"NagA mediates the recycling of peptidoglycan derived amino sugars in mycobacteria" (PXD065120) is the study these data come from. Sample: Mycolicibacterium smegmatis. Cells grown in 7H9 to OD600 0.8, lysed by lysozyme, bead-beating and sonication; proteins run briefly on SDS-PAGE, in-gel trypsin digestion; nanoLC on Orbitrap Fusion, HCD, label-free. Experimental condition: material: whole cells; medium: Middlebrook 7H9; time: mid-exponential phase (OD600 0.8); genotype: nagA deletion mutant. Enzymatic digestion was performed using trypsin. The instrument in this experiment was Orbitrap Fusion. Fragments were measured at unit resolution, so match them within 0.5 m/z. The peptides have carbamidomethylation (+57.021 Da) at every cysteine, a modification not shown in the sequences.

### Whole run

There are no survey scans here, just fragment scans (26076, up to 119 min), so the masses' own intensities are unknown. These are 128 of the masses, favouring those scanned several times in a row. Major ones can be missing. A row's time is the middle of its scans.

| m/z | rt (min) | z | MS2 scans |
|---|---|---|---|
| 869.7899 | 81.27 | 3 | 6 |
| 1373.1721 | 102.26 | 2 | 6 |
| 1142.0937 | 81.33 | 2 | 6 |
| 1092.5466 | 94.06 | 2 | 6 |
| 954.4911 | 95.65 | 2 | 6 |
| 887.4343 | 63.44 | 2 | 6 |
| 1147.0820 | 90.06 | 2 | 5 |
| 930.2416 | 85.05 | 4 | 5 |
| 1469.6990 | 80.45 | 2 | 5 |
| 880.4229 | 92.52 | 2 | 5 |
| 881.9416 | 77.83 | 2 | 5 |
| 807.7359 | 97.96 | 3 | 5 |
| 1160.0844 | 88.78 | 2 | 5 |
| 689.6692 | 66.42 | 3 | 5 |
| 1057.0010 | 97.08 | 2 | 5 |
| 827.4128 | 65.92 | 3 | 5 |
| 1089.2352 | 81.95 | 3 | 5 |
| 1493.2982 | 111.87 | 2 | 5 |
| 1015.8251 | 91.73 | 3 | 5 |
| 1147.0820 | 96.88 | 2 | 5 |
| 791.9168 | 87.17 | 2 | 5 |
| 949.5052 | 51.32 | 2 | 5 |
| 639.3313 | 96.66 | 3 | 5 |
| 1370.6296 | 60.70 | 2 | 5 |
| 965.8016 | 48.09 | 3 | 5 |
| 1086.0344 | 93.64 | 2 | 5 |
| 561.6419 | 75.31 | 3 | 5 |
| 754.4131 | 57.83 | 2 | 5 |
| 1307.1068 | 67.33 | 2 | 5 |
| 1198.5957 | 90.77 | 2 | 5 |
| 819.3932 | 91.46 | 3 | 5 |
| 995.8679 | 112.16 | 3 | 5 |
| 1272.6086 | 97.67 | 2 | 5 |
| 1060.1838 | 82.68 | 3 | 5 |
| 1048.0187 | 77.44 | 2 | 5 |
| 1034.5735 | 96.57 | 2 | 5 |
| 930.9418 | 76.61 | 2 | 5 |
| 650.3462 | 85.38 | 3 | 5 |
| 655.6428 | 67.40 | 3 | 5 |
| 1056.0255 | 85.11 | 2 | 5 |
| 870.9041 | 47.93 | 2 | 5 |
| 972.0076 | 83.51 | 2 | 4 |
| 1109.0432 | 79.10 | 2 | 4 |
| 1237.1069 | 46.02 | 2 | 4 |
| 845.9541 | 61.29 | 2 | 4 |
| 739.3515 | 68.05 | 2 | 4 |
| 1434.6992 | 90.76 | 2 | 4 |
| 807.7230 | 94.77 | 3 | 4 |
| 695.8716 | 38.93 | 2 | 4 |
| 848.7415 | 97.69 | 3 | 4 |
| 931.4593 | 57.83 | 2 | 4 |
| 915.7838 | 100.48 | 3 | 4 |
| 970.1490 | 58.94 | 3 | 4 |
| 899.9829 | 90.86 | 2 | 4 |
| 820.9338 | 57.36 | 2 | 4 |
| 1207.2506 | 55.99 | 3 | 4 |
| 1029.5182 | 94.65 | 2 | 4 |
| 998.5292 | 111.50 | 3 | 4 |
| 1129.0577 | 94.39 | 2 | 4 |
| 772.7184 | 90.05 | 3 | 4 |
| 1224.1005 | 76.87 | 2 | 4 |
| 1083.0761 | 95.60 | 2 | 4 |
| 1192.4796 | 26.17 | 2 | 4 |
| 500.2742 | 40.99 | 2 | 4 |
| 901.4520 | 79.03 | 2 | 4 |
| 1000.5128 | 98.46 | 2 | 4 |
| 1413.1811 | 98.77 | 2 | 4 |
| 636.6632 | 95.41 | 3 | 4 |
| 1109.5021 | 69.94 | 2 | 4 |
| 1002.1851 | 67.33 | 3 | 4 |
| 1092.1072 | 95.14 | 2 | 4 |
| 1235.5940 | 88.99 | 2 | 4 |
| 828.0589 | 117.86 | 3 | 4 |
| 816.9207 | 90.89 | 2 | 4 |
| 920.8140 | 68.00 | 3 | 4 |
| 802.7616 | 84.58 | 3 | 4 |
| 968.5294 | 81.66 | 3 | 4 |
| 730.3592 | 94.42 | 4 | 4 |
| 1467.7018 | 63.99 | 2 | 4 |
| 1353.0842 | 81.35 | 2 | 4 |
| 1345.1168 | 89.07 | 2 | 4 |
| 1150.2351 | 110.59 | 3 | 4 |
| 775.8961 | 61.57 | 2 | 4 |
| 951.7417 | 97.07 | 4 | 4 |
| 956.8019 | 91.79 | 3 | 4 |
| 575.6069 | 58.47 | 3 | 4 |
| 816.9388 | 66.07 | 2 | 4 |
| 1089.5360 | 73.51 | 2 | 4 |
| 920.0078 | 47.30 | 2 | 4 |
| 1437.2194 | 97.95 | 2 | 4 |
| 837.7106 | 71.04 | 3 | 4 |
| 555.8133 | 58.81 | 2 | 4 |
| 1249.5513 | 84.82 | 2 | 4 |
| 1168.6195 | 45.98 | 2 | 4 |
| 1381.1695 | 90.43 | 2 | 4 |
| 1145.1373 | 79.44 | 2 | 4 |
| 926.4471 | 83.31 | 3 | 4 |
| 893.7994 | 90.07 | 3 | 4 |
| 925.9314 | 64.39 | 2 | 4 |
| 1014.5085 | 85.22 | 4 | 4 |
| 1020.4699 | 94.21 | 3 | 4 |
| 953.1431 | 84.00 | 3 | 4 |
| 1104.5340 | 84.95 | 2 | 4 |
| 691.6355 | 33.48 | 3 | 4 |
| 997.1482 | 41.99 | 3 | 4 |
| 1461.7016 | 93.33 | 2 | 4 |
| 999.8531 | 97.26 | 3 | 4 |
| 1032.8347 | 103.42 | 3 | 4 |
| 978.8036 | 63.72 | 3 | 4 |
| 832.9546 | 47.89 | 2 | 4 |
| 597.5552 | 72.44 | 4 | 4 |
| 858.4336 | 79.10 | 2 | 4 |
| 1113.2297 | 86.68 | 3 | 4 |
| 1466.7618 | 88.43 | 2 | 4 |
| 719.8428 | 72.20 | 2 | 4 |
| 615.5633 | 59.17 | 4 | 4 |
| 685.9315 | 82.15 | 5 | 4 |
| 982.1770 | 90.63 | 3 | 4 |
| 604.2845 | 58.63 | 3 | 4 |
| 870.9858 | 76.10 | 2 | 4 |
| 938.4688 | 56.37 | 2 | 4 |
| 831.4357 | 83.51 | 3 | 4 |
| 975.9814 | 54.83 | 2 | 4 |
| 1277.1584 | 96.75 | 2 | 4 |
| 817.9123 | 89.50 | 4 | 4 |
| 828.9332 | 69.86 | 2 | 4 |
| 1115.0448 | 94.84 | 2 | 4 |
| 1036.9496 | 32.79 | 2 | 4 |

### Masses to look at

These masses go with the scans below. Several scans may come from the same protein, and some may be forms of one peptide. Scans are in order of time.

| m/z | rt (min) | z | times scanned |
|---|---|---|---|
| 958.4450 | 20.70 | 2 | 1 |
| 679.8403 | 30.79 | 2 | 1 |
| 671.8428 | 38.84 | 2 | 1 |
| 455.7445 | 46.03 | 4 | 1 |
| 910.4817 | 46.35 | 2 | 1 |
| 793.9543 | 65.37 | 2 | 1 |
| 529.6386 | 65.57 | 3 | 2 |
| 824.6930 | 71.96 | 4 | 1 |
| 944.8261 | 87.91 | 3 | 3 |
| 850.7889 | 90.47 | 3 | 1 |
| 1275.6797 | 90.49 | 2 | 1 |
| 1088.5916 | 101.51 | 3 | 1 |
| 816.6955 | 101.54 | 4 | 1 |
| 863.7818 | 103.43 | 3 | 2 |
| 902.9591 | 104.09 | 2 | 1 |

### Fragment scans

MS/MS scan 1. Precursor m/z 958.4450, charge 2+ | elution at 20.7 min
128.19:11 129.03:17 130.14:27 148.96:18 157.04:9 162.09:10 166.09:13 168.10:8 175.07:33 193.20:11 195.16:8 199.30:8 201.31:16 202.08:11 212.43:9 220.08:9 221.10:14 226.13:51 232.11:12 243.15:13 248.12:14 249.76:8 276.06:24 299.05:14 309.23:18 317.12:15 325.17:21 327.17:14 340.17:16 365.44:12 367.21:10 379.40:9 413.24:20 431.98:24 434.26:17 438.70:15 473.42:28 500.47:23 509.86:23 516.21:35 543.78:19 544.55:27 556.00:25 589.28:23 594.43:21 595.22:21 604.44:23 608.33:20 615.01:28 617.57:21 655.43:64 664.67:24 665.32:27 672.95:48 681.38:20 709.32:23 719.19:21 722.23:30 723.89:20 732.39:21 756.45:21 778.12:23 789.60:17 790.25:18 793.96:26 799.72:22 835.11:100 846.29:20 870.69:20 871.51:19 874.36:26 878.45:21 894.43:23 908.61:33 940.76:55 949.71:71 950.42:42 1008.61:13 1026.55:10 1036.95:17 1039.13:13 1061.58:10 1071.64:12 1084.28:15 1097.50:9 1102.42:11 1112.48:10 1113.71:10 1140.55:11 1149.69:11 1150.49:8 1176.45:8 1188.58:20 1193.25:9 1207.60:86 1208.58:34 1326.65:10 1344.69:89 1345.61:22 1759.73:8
Fragment matches: y15++ 835.11 | y12 1344.69 | y11 1207.60 | precursor-H2O++ 949.71 | y5 655.43 | y12++ 672.95 | precursor-NH3++ 950.42 | y11 M+1 1208.58 | b9 908.61 | y1 175.07 | b4 473.42 | y2 276.06 | y11++ 604.44 | b6 709.32 | y12 M+1 1345.61 | y6 756.45 | y16++ 878.45 | a6 681.38 | y3 413.24 | a3 317.12 | b3-H2O 327.17 | b2 248.12 | y8 1008.61 | y9-H2O 1061.58 | y12-H2O 1326.65 | a2 220.08
Candidate: CSPQVHGAAHDTLEHTR (99%)

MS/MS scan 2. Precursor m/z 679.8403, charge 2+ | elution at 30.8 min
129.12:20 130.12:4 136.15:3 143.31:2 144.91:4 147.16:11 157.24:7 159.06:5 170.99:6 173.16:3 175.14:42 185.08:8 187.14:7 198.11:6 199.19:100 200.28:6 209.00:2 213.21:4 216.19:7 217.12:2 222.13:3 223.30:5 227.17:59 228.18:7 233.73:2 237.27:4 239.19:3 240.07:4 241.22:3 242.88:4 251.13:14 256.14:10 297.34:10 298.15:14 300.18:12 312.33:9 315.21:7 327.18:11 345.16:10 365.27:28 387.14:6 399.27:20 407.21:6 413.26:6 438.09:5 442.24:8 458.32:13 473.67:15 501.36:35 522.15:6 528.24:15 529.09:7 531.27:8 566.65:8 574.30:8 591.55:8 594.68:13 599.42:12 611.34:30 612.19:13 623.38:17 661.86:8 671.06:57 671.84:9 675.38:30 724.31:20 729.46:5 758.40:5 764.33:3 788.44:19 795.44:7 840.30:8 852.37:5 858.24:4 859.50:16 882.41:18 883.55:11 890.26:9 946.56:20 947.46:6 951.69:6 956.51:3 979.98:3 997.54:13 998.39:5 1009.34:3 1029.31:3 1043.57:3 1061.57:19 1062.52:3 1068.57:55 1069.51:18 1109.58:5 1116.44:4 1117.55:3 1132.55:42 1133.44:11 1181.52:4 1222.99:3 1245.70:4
Fragment matches: a2 199.19 | b2 227.17 | precursor-H2O++ 671.06 | y1 175.14 | y10 1132.55 | y5 675.38 | y3 399.27 | y8 946.56 | y9 1061.57 | y6 788.44 | y11++ 623.38 | y7 859.50 | y4 528.24 | b3 298.15 | y10 M+1 1133.44 | y2 312.33 | y9++ 531.27 | y1-H2O 157.24 | y4 M+1 529.09 | y8 M+1 947.46 | b4 413.26 | y11 1245.70 | y9-H2O 1043.57 | y9 M+1 1062.52
Candidate: LLADSAIM(ox)ESHR (99%)

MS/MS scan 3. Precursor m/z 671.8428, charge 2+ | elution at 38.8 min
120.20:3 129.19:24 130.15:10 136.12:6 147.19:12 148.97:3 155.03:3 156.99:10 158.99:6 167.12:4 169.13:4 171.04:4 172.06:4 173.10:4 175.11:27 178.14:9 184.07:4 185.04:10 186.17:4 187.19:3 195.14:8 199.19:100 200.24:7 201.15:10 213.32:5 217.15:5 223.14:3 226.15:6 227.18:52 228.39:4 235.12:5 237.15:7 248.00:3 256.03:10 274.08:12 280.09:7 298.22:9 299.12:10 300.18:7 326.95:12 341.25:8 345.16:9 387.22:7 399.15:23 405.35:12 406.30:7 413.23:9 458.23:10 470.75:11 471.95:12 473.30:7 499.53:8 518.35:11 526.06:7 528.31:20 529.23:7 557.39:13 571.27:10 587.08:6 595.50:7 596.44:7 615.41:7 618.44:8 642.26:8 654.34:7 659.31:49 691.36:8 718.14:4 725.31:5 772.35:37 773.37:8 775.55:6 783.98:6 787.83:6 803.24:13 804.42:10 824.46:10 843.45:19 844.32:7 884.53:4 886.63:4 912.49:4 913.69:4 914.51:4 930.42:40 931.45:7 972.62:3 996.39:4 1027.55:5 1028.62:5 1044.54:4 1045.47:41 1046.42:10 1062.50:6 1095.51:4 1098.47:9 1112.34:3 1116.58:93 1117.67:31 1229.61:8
Relative to scan 2, this peptide measures about 15.99 Da lighter. Shared peaks include that scan's b2, b3, b4, y1, y3 and y4. Moved by the same mass: scan 2's y5 to 659.31, y6 to 772.35, y7 to 843.45, y8 to 930.42, y9 to 1045.47.
Fragment matches: a2 199.19 | y10 1116.58 | b2 227.18 | y5 659.31 | y9 1045.47 | y8 930.42 | y6 772.35 | y10 M+1 1117.67 | y1 175.11 | y3 399.15 | y4 528.31 | y7 843.45 | y9 M+1 1046.42 | b6 571.27 | y10-H2O 1098.47 | b4 413.23 | b3 298.22 | y11 1229.61 | y6 M+1 773.37 | y5-NH3 642.26 | y4 M+1 529.23 | y7 M+1 844.32 | y8 M+1 931.45 | y9-H2O 1027.55 | y8-H2O 912.49
Candidate: LLADSAIMESHR (99%)

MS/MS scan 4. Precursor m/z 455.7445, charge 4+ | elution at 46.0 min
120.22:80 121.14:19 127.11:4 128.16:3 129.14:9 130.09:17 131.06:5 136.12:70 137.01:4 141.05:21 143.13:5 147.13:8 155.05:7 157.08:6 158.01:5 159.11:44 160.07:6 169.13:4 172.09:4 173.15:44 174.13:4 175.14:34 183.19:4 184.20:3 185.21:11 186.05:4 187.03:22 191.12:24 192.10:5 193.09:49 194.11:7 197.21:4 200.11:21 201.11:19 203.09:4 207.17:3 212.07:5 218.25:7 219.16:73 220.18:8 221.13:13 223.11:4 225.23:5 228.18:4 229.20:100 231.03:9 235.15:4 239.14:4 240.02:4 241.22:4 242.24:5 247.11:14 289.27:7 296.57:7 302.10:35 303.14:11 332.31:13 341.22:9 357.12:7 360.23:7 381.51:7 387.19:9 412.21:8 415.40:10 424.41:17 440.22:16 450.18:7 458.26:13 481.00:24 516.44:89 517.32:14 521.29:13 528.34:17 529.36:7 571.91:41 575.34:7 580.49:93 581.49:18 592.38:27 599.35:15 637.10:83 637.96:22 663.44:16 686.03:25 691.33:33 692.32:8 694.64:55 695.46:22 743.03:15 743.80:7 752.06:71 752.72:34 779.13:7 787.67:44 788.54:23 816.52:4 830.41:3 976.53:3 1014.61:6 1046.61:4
Fragment matches: y4++ or b2-H2O 229.20 | y10++ 580.49 | y9++ 516.44 | y11++ 637.10 | F immonium 120.22 | a2 219.16 | y13++ 752.06 | y12++ 694.64 | y14++ 787.67 | y1 175.14 | y6 691.33 | y8++ 481.00 | y7++ 424.41 | y4-NH3 440.22 | y13-H2O++ 743.03 | b2 247.11 | y6 M+1 692.32 | y3 360.23 | y1-H2O 157.08 | y7-NH3 830.41
Candidate: VFADDLQALRPHPGQR (99%)

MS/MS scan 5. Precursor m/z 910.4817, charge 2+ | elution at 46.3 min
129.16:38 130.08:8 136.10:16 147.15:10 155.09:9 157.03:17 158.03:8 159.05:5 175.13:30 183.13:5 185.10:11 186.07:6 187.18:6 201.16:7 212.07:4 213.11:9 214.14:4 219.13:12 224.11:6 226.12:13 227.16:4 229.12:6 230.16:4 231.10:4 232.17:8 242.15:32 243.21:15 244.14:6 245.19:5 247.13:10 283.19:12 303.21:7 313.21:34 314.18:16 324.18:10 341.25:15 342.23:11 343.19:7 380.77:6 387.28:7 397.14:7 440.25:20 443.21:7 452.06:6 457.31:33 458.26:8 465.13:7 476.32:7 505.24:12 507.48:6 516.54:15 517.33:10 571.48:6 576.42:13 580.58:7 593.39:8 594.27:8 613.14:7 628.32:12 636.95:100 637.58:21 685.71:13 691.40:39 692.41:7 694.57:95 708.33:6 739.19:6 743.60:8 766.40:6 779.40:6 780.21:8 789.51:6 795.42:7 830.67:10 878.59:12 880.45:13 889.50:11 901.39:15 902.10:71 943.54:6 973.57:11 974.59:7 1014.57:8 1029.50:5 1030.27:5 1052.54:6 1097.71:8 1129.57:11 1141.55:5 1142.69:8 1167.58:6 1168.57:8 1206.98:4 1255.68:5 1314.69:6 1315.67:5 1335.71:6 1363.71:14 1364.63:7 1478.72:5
Same neutral mass as scan 4, in a different charge state and at about the same time. Shared peaks include scan 4's b2, y1, y6, y9++, y10++, y11++ and y12++.
Fragment matches: y11++ 636.95 | y12++ 694.57 | y6 691.40 | y4 457.31 | y1 175.13 | y4-NH3 440.25 | y1-H2O 157.03 | precursor-H2O++ 901.39 | y9++ 516.54 | b12 1363.71 | y5-H2O 576.42 | a2 219.13 | b9 973.57 | b10 1129.57 | b2 247.13 | y10-NH3 1142.69 | y9-NH3 1014.57 | y4 M+1 458.26 | b12 M+1 1364.63 | b9 M+1 974.59 | y2 303.21 | y6 M+1 692.41 | y10++ 580.58 | y8-NH3 943.54 | b2-H2O 229.12 | a12 1335.71 | b7 789.51 | y11-NH3 1255.68
Candidate: VFADDLQALRPHPGQR (99%)

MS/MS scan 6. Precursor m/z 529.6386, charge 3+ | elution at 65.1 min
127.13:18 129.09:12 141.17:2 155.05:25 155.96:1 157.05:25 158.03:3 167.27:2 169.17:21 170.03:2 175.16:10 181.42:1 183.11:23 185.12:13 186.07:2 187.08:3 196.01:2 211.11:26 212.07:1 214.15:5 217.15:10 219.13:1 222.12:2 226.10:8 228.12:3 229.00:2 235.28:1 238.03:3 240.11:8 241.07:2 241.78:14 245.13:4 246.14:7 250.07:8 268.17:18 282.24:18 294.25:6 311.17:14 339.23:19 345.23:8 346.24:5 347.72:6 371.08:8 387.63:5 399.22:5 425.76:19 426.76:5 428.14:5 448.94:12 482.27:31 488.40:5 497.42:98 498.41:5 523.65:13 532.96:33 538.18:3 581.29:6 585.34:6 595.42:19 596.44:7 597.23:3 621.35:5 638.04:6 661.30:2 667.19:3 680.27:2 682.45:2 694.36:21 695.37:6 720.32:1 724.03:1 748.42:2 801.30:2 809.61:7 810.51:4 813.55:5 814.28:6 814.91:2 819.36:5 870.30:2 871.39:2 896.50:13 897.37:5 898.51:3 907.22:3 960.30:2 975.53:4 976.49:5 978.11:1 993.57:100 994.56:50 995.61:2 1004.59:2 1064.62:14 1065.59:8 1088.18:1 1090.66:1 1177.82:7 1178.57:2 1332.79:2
Fragment matches: y9 993.57 | y9++ 497.42 | y9 M+1 994.56 | y10++ 532.96 | y4 482.27 | b2 or y1-H2O 157.05 | y6 694.36 | y12+++ 425.76 | y5 595.42 | y10 1064.62 | y4++ 241.78 | y8 896.50 | a2 129.09 | y8++ 448.94 | y1 175.16 | y10 M+1 1065.59 | y3 345.23 | y7 809.61 | y11 1177.82 | y5 M+1 596.44 | y2 246.14 | y6++ 347.72 | y12++ 638.04 | y6 M+1 695.37 | y8 M+1 897.37 | y9-NH3 976.49 | y7 M+1 810.51
Candidate: VGVGPLAPSDVLHVAR (99%)

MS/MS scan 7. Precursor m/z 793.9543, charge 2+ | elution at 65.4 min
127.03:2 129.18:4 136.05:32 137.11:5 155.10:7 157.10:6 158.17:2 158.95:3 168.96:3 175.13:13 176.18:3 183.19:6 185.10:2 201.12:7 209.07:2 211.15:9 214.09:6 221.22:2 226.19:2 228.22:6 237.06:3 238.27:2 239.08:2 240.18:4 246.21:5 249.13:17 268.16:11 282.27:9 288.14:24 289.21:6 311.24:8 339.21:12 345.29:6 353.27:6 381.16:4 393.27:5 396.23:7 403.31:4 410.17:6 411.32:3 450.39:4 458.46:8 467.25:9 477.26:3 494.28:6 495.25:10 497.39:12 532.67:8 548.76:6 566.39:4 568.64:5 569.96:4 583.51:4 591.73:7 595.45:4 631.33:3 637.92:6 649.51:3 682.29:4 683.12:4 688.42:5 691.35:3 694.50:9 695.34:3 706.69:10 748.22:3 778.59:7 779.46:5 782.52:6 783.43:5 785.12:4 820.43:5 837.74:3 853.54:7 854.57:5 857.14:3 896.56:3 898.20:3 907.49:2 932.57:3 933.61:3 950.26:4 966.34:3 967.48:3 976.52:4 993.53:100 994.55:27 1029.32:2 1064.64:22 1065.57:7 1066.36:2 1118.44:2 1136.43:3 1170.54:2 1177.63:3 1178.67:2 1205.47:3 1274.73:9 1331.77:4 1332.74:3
The same neutral mass as scan 6, in a different charge state and at about the same time. The peaks in common include scan 6's y6, y8, y9, y9++, y10, y10++, y11 and y12++.
Fragment matches: y9 993.53 | y9 M+1 994.55 | y10 1064.64 | y1 175.13 | y9++ 497.39 | a6 495.25 | y12 1274.73 | y6 694.50 | y10++ 532.67 | b9 778.59 | y10 M+1 1065.57 | y3 345.29 | y12++ 637.92 | y2 246.21 | a2 129.18 | a7 566.39 | y9-NH3 976.52 | y13 1331.77 | y5 595.45 | y6 M+1 695.34 | b8 691.35 | y8 896.56 | y13 M+1 1332.74 | y11 1177.63 | y11 M+1 1178.67
Candidate: VGVGPLAPSDVLHVAR (99%)

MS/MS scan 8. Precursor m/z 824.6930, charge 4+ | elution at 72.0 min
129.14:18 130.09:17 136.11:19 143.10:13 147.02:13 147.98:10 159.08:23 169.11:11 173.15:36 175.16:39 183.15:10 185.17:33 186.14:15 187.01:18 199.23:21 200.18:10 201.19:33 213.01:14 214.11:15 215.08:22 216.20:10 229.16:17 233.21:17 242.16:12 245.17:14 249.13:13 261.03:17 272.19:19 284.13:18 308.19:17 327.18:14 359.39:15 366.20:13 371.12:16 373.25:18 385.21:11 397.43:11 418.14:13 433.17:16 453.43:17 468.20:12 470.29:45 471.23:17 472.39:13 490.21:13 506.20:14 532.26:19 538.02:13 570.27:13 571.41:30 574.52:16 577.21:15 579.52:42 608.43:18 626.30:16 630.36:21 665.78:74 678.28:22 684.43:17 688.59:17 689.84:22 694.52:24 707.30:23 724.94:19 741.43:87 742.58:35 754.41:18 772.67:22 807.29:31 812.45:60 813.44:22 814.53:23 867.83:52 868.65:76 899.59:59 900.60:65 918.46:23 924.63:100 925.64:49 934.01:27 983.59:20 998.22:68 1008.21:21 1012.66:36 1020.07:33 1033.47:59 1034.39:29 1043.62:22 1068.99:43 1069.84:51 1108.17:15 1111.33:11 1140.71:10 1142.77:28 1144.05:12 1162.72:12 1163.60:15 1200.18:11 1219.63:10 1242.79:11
Fragment matches: b18++ 924.63 | y7 741.43 | b19+++ 665.78 | b19++ 998.22 | y8 812.45 | y9 899.59 | b20++ 1033.47 | b17++ 867.83 | y4 470.29 | b21++ 1068.99 | y1 175.16 | a2 173.15 | y10 1012.66 | y7 M+1 742.58 | b2 201.19 | y5 571.41 | b22++ 1142.77 | y8 M+1 813.44 | y14++ 724.94 | y3 373.25 | y6 684.43 | y4 M+1 471.23 | b24++ 1242.79 | b2-H2O 183.15
Candidate: LSTLATGHTGIRPQTAELM(ox)AAM(ox)LSAGITPVVR (99%)

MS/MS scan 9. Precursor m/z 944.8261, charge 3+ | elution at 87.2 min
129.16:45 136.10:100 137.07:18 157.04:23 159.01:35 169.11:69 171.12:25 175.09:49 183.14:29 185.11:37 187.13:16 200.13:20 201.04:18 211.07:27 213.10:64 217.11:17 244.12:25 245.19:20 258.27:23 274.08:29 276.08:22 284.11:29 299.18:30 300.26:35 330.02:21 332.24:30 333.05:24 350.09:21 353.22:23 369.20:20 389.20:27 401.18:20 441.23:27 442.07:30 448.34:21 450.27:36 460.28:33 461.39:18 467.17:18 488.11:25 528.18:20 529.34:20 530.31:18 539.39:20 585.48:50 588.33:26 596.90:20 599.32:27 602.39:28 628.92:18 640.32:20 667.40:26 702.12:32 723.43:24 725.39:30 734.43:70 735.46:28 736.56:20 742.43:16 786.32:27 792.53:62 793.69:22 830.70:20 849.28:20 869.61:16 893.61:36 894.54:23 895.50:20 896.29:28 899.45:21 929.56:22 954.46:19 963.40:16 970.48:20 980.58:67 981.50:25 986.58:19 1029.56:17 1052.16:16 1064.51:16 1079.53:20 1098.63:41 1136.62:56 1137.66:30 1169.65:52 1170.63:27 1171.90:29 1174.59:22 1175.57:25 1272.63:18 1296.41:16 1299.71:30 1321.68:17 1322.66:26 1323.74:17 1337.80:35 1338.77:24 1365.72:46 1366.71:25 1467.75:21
Fragment matches: Y immonium 136.10 | y15++ 734.43 | y10 980.58 | y8 792.53 | y12 1136.62 | b11 1169.65 | b11++ 585.48 | y1 175.09 | b13 1365.72 | b10 1098.63 | b8++ 450.27 | y9 893.61 | a13 1337.80 | y4 460.28 | y13 1299.71 | y12 M+1 1137.66 | y7 735.46 | b11 M+1 1170.63 | y6 588.33 | b2 244.12 | b13 M+1 1366.71 | y10 M+1 981.50 | y9 M+1 894.54 | y8 M+1 793.69 | y2 276.08 | b8 899.45 | y15 1467.75 | y11 1079.53 | b16++ 849.28 | b6-H2O 640.32 | b9 or b19++ 970.48
Candidate: SRDAVEQLAQAPVPAYGVSTGFGALATR (99%)

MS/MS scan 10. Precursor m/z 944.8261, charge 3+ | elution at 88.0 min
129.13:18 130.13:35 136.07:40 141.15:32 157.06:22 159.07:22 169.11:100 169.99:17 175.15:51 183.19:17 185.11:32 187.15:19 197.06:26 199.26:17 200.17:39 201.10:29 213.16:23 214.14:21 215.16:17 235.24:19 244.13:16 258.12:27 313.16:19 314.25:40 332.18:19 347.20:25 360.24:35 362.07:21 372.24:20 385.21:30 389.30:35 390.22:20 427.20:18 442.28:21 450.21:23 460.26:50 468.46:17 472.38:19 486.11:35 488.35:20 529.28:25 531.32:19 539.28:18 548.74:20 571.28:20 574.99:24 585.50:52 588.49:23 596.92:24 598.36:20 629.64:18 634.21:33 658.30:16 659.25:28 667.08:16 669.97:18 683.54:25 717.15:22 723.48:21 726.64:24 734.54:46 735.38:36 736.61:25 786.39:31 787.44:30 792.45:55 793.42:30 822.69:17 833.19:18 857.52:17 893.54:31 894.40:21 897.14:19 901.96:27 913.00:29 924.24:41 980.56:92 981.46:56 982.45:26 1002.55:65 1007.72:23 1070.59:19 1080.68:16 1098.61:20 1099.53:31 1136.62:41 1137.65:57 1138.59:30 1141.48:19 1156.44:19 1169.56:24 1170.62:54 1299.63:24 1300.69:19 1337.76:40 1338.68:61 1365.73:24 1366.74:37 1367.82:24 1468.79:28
Same precursor as scan 9. Shared peaks include scan 9's y6, y7, y8, y9, y10, y12, y13 and y15++.
Fragment matches: y10 980.56 | y10 M+1 981.46 | y8 792.45 | b11++ 585.50 | y1 175.15 | y4 460.26 | y15++ 734.54 | y12 1136.62 | Y immonium 136.07 | y7 735.38 | b9++ 486.11 | b7 786.39 | y9 893.54 | y8 M+1 793.42 | b5 529.28 | y3 347.20 | b13++ 683.54 | b11 1169.56 | y13 1299.63 | b13 1365.73 | b8++ 450.21 | y6 588.49 | y4-H2O 442.28 | y9 M+1 894.40 | b10 1098.61 | y13 M+1 1300.69 | a10 1070.59 | y5 531.32 | b2 244.13 | b6 658.30
Candidate: SRDAVEQLAQAPVPAYGVSTGFGALATR (99%)

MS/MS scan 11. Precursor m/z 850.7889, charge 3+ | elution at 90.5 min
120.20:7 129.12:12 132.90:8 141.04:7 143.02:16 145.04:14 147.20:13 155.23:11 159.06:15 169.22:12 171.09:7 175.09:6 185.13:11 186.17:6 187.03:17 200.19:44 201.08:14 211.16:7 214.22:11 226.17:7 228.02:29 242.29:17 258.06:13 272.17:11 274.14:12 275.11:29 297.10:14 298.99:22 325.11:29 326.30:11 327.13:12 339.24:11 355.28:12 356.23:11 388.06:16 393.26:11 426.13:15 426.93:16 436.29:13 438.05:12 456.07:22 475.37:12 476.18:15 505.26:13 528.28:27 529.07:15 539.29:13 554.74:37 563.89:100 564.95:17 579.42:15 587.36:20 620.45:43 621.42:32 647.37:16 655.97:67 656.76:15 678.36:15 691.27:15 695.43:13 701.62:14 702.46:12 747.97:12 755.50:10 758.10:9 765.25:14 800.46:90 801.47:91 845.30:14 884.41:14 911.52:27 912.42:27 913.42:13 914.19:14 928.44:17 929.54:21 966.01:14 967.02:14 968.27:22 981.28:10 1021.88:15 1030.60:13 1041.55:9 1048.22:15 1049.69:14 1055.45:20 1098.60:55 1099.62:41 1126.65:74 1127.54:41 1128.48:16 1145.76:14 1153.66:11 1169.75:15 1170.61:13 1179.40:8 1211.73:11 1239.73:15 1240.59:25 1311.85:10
Fragment matches: b12++ 563.89 | y7 800.46 | b12 1126.65 | b14++ 655.97 | y10 1098.60 | b13++ 620.45 | y10 M+1 1099.62 | b12 M+1 1127.54 | y8-NH3 911.52 | y12 1240.59 | b11 1055.45 | y8 928.44 | b2 187.03 | y4 476.18 | b15++ 691.27 | y11 1169.75 | a2 159.06 | b13 1239.73 | y1 147.20 | y11 M+1 1170.61 | y1-H2O 129.12 | b3 274.14 | y13 1311.85 | b17++ 755.50 | y9 1041.55
Candidate: DASGTLRPAADALAAAGLQPVQLSEK (99%)

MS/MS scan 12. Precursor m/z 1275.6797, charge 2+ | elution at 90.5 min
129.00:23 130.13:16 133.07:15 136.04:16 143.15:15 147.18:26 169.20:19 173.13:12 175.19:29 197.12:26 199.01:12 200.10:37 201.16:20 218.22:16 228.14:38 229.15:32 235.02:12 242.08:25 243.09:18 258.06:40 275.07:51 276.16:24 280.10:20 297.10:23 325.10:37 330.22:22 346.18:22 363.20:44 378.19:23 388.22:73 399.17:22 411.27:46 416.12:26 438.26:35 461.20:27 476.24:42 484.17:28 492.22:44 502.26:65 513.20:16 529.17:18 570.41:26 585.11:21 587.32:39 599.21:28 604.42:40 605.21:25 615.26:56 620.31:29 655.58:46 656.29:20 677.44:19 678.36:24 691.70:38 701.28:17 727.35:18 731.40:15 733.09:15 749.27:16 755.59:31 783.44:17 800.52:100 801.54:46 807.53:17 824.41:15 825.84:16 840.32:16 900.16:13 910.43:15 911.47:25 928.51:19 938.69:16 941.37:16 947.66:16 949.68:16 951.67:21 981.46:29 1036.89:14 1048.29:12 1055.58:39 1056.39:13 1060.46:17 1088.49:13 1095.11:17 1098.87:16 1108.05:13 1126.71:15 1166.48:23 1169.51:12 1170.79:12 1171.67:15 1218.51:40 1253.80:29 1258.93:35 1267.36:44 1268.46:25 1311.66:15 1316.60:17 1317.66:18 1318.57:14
The same neutral mass as scan 11, in a different charge state and at about the same time. Recurring here: scan 11's b11, b12, b17++, y1, y4, y7, y8 and y13.
Fragment matches: y7 800.52 | y7 M+1 801.54 | y3 363.20 | y4 476.24 | y5 604.42 | y25++ 1218.51 | y5-NH3 587.32 | b11 1055.58 | b17++ 755.59 | y1 147.18 | y3-NH3 346.18 | y8 928.51 | b2-H2O 169.20 | b7 701.28 | y7-NH3 783.44 | b12 1126.71 | y13 1311.66 | b11 M+1 1056.39
Candidate: DASGTLRPAADALAAAGLQPVQLSEK (99%)

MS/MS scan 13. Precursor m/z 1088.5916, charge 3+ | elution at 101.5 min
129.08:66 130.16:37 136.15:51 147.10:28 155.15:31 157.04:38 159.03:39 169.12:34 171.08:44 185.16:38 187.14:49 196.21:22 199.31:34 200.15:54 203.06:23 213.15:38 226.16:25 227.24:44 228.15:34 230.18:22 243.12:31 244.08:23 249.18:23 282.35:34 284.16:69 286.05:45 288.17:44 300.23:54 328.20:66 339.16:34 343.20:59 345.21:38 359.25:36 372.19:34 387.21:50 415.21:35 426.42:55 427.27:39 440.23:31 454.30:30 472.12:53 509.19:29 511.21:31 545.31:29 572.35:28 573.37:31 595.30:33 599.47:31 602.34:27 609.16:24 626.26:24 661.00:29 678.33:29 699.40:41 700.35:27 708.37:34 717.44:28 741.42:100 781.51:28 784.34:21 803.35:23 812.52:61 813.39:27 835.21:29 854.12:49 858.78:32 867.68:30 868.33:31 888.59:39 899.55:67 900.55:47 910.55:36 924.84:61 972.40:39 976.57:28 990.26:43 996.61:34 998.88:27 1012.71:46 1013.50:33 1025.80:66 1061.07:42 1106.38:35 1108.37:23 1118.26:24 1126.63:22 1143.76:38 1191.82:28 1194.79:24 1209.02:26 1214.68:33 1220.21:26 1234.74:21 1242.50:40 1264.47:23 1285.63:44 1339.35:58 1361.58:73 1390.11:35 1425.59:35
Compared with scan 8, this peptide measures about 31.99 Da lighter. Shared peaks include that scan's b18++, y7, y8, y9 and y10.
Fragment matches: y7 741.42 | y9 899.55 | b20++ 1025.80 | y8 812.52 | b18++ 924.84 | y26++ 1339.35 | y9 M+1 900.55 | y10 1012.71 | y13 1285.63 | b19++ 990.26 | b21++ 1061.07 | y24++ 1242.50 | y11 1143.76 | y28++ 1425.59 | b4 415.21 | y27++ 1390.11 | y12 1214.68 | y23++ 1191.82 | b8 781.51 | y11++ 572.35 | b14++ 717.44 | y8 M+1 813.39 | b7-H2O 626.26 | b16++ 803.35 | b22++ or y11-NH3 1126.63
Candidate: LSTLATGHTGIRPQTAELMAAMLSAGITPVVR (99%)

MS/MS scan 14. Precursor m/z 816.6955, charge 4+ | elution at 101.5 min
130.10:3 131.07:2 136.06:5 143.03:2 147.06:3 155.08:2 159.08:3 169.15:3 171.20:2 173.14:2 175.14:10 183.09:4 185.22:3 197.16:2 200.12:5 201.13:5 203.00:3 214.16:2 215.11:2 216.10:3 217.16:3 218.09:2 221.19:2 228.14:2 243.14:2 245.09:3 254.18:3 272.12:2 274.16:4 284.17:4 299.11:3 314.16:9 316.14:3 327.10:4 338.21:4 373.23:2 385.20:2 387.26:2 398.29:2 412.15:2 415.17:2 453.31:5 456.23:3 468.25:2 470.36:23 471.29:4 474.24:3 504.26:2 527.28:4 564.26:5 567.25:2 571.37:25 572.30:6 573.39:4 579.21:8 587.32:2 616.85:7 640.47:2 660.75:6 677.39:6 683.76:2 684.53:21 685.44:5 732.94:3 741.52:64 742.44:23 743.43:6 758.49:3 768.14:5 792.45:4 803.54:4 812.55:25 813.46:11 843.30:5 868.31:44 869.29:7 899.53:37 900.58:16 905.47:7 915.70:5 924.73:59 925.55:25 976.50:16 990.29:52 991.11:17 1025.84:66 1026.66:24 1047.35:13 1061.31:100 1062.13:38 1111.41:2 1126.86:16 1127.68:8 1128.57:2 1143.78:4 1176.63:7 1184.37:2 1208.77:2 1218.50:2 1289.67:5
The same neutral mass as scan 13, in a different charge state and at about the same time. The peaks in common include that scan's b18++, b19++, b20++, b21++, y7, y8, y9 and y11.
Fragment matches: b21++ 1061.31 | b20++ 1025.84 | y7 741.52 | b18++ 924.73 | b19++ 990.29 | b17++ 868.31 | y9 899.53 | y8 812.55 | y5 571.37 | y4 470.36 | y7 M+1 742.44 | y6 684.53 | b22++ 1126.86 | y9 M+1 900.58 | y8 M+1 813.46 | y1 175.14 | y5 M+1 572.30 | b2 201.13 | y6 M+1 685.44 | y4-NH3 453.31 | y4 M+1 471.29 | b3-H2O 284.17 | b16++ 803.54 | y11 1143.78 | a2 173.14 | b6 587.32 | y3 373.23 | b12 1208.77
Candidate: LSTLATGHTGIRPQTAELMAAMLSAGITPVVR (99%)

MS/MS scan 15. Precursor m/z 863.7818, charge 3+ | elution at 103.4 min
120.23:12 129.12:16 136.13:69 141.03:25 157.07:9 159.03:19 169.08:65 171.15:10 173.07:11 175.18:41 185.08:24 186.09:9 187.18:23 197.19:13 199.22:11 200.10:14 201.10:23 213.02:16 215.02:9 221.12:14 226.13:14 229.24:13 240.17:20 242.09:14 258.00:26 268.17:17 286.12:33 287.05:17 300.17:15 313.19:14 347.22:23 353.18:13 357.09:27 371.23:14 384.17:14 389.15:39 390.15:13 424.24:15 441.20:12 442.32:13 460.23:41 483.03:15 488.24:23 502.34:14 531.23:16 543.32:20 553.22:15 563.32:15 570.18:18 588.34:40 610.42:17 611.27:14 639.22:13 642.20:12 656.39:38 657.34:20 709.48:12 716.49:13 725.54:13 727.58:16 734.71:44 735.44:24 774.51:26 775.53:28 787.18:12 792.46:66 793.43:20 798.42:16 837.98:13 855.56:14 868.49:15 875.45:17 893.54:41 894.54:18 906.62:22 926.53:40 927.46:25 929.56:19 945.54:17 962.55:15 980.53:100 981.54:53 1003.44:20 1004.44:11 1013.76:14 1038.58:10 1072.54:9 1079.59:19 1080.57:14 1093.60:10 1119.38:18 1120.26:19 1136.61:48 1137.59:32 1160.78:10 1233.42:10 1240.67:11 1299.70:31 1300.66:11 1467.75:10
Compared with scan 9, the neutral mass is about 243.13 Da lighter. Shared peaks include scan 9's y8, y9, y10, y11, y12, y13, y15 and y15++. Moved by the same mass, divided by the ion's charge: scan 9's b8 to 656.39 (b6 here), b10 to 855.56 (b8 here), b11 to 926.53 (b9 here), b16++ to 727.58 (b14++ here).
Fragment matches: y10 980.53 | Y immonium 136.13 | y8 792.46 | b2-H2O 169.08 | y10 M+1 981.54 | y12 1136.61 | y15++ 734.71 | y9 893.54 | y1 175.18 | y4 460.23 | b9 926.53 | y6 588.34 | b6 656.39 | b3 286.12 | y12 M+1 1137.59 | y13 1299.70 | b9 M+1 927.46 | y7 735.44 | y3 347.22 | b2 187.18 | b5 543.32 | y8 M+1 793.43 | b6 M+1 657.34 | y11 1079.59 | a2 159.03 | y9 M+1 894.54 | y9-H2O 875.45 | b3-H2O 268.17 | b14++ 727.58 | y10-H2O 962.55 | b8 855.56 | y11 M+1 1080.57 | y4-H2O 442.32 | F immonium 120.23 | y13 M+1 1300.66 | y15 1467.75
Candidate: DAVEQLAQAPVPAYGVSTGFGALATR (99%)

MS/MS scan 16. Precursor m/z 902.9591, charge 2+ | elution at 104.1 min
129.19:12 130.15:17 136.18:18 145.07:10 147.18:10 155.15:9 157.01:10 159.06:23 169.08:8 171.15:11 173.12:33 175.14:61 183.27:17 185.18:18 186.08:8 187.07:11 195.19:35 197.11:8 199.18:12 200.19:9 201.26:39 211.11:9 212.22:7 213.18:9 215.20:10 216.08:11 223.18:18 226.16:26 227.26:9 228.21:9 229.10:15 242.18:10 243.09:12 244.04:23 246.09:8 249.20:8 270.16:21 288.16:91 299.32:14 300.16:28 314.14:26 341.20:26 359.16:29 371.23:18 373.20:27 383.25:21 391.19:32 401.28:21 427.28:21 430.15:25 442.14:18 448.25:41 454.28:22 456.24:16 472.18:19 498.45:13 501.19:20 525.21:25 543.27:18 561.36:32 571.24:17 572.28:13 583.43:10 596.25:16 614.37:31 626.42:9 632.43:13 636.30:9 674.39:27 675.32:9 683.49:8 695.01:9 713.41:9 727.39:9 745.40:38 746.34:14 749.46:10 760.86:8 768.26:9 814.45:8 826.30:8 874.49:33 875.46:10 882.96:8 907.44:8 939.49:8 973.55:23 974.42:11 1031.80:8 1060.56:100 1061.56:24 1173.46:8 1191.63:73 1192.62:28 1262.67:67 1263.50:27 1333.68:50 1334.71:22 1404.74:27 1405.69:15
Fragment matches: y10 1060.56 | b3 288.16 | y11 1191.63 | y12 1262.67 | y1 175.14 | y13 1333.68 | y4 448.25 | b8 or y7 745.40 | b2 173.12 | y8 874.49 | y3 391.19 | y5 561.36 | b7 614.37 | y11 M+1 1192.62 | y14 1404.74 | a4 or y3-H2O 373.20 | y6 674.39 | y12 M+1 1263.50 | b6-H2O 525.21 | y10 M+1 1061.56 | y9 973.55 | b5-H2O 454.28 | y13 M+1 1334.71 | b3-H2O 270.16 | b4-H2O 383.25 | b4 401.28 | b5 472.18 | b6 543.27 | b7-H2O or y11++ 596.25 | y14 M+1 1405.69 | y9 M+1 974.42 | a2 145.07 | y8 M+1 875.46 | b8-H2O or y7-H2O 727.39 | b2-H2O 155.15 | y6 M+1 675.32 | b9-H2O 814.45
Candidate: TADIAAAMSVEALLGTDR (99%)

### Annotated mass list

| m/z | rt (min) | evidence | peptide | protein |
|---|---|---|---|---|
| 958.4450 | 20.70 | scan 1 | CSPQVHGAAHDTLEHTR | hutH |
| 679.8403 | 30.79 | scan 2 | LLADSAIM(ox)ESHR | hutH |
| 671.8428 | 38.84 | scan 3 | LLADSAIMESHR | hutH |
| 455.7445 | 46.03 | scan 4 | VFADDLQALRPHPGQR | hutH |
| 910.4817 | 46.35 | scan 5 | VFADDLQALRPHPGQR | hutH |
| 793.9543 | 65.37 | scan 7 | VGVGPLAPSDVLHVAR | hutH |
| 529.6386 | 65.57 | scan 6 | VGVGPLAPSDVLHVAR | hutH |
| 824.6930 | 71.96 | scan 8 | LSTLATGHTGIRPQTAELM(ox)AAM(ox)LSAGITPVVR | hutH |
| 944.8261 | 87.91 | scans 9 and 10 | SRDAVEQLAQAPVPAYGVSTGFGALATR | hutH |
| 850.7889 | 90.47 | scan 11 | DASGTLRPAADALAAAGLQPVQLSEK | hutH |
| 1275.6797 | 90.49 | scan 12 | DASGTLRPAADALAAAGLQPVQLSEK | hutH |
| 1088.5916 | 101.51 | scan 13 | LSTLATGHTGIRPQTAELMAAMLSAGITPVVR | hutH |
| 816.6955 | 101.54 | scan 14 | LSTLATGHTGIRPQTAELMAAMLSAGITPVVR | hutH |
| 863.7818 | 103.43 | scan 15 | DAVEQLAQAPVPAYGVSTGFGALATR | hutH |
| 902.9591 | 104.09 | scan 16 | TADIAAAMSVEALLGTDR | hutH |

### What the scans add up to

- Scans 1, 2, 3, 4, 5, 6, 7, 8, 9, 10, 11, 12, 13, 14, 15 and 16: 9 peptides of Histidine ammonia-lyase (hutH, A0QRN7). These scans cover residues 8-23, 41-68, 107-138, 167-192, 221-254, 263-274 and 289-305 of its 514 residues.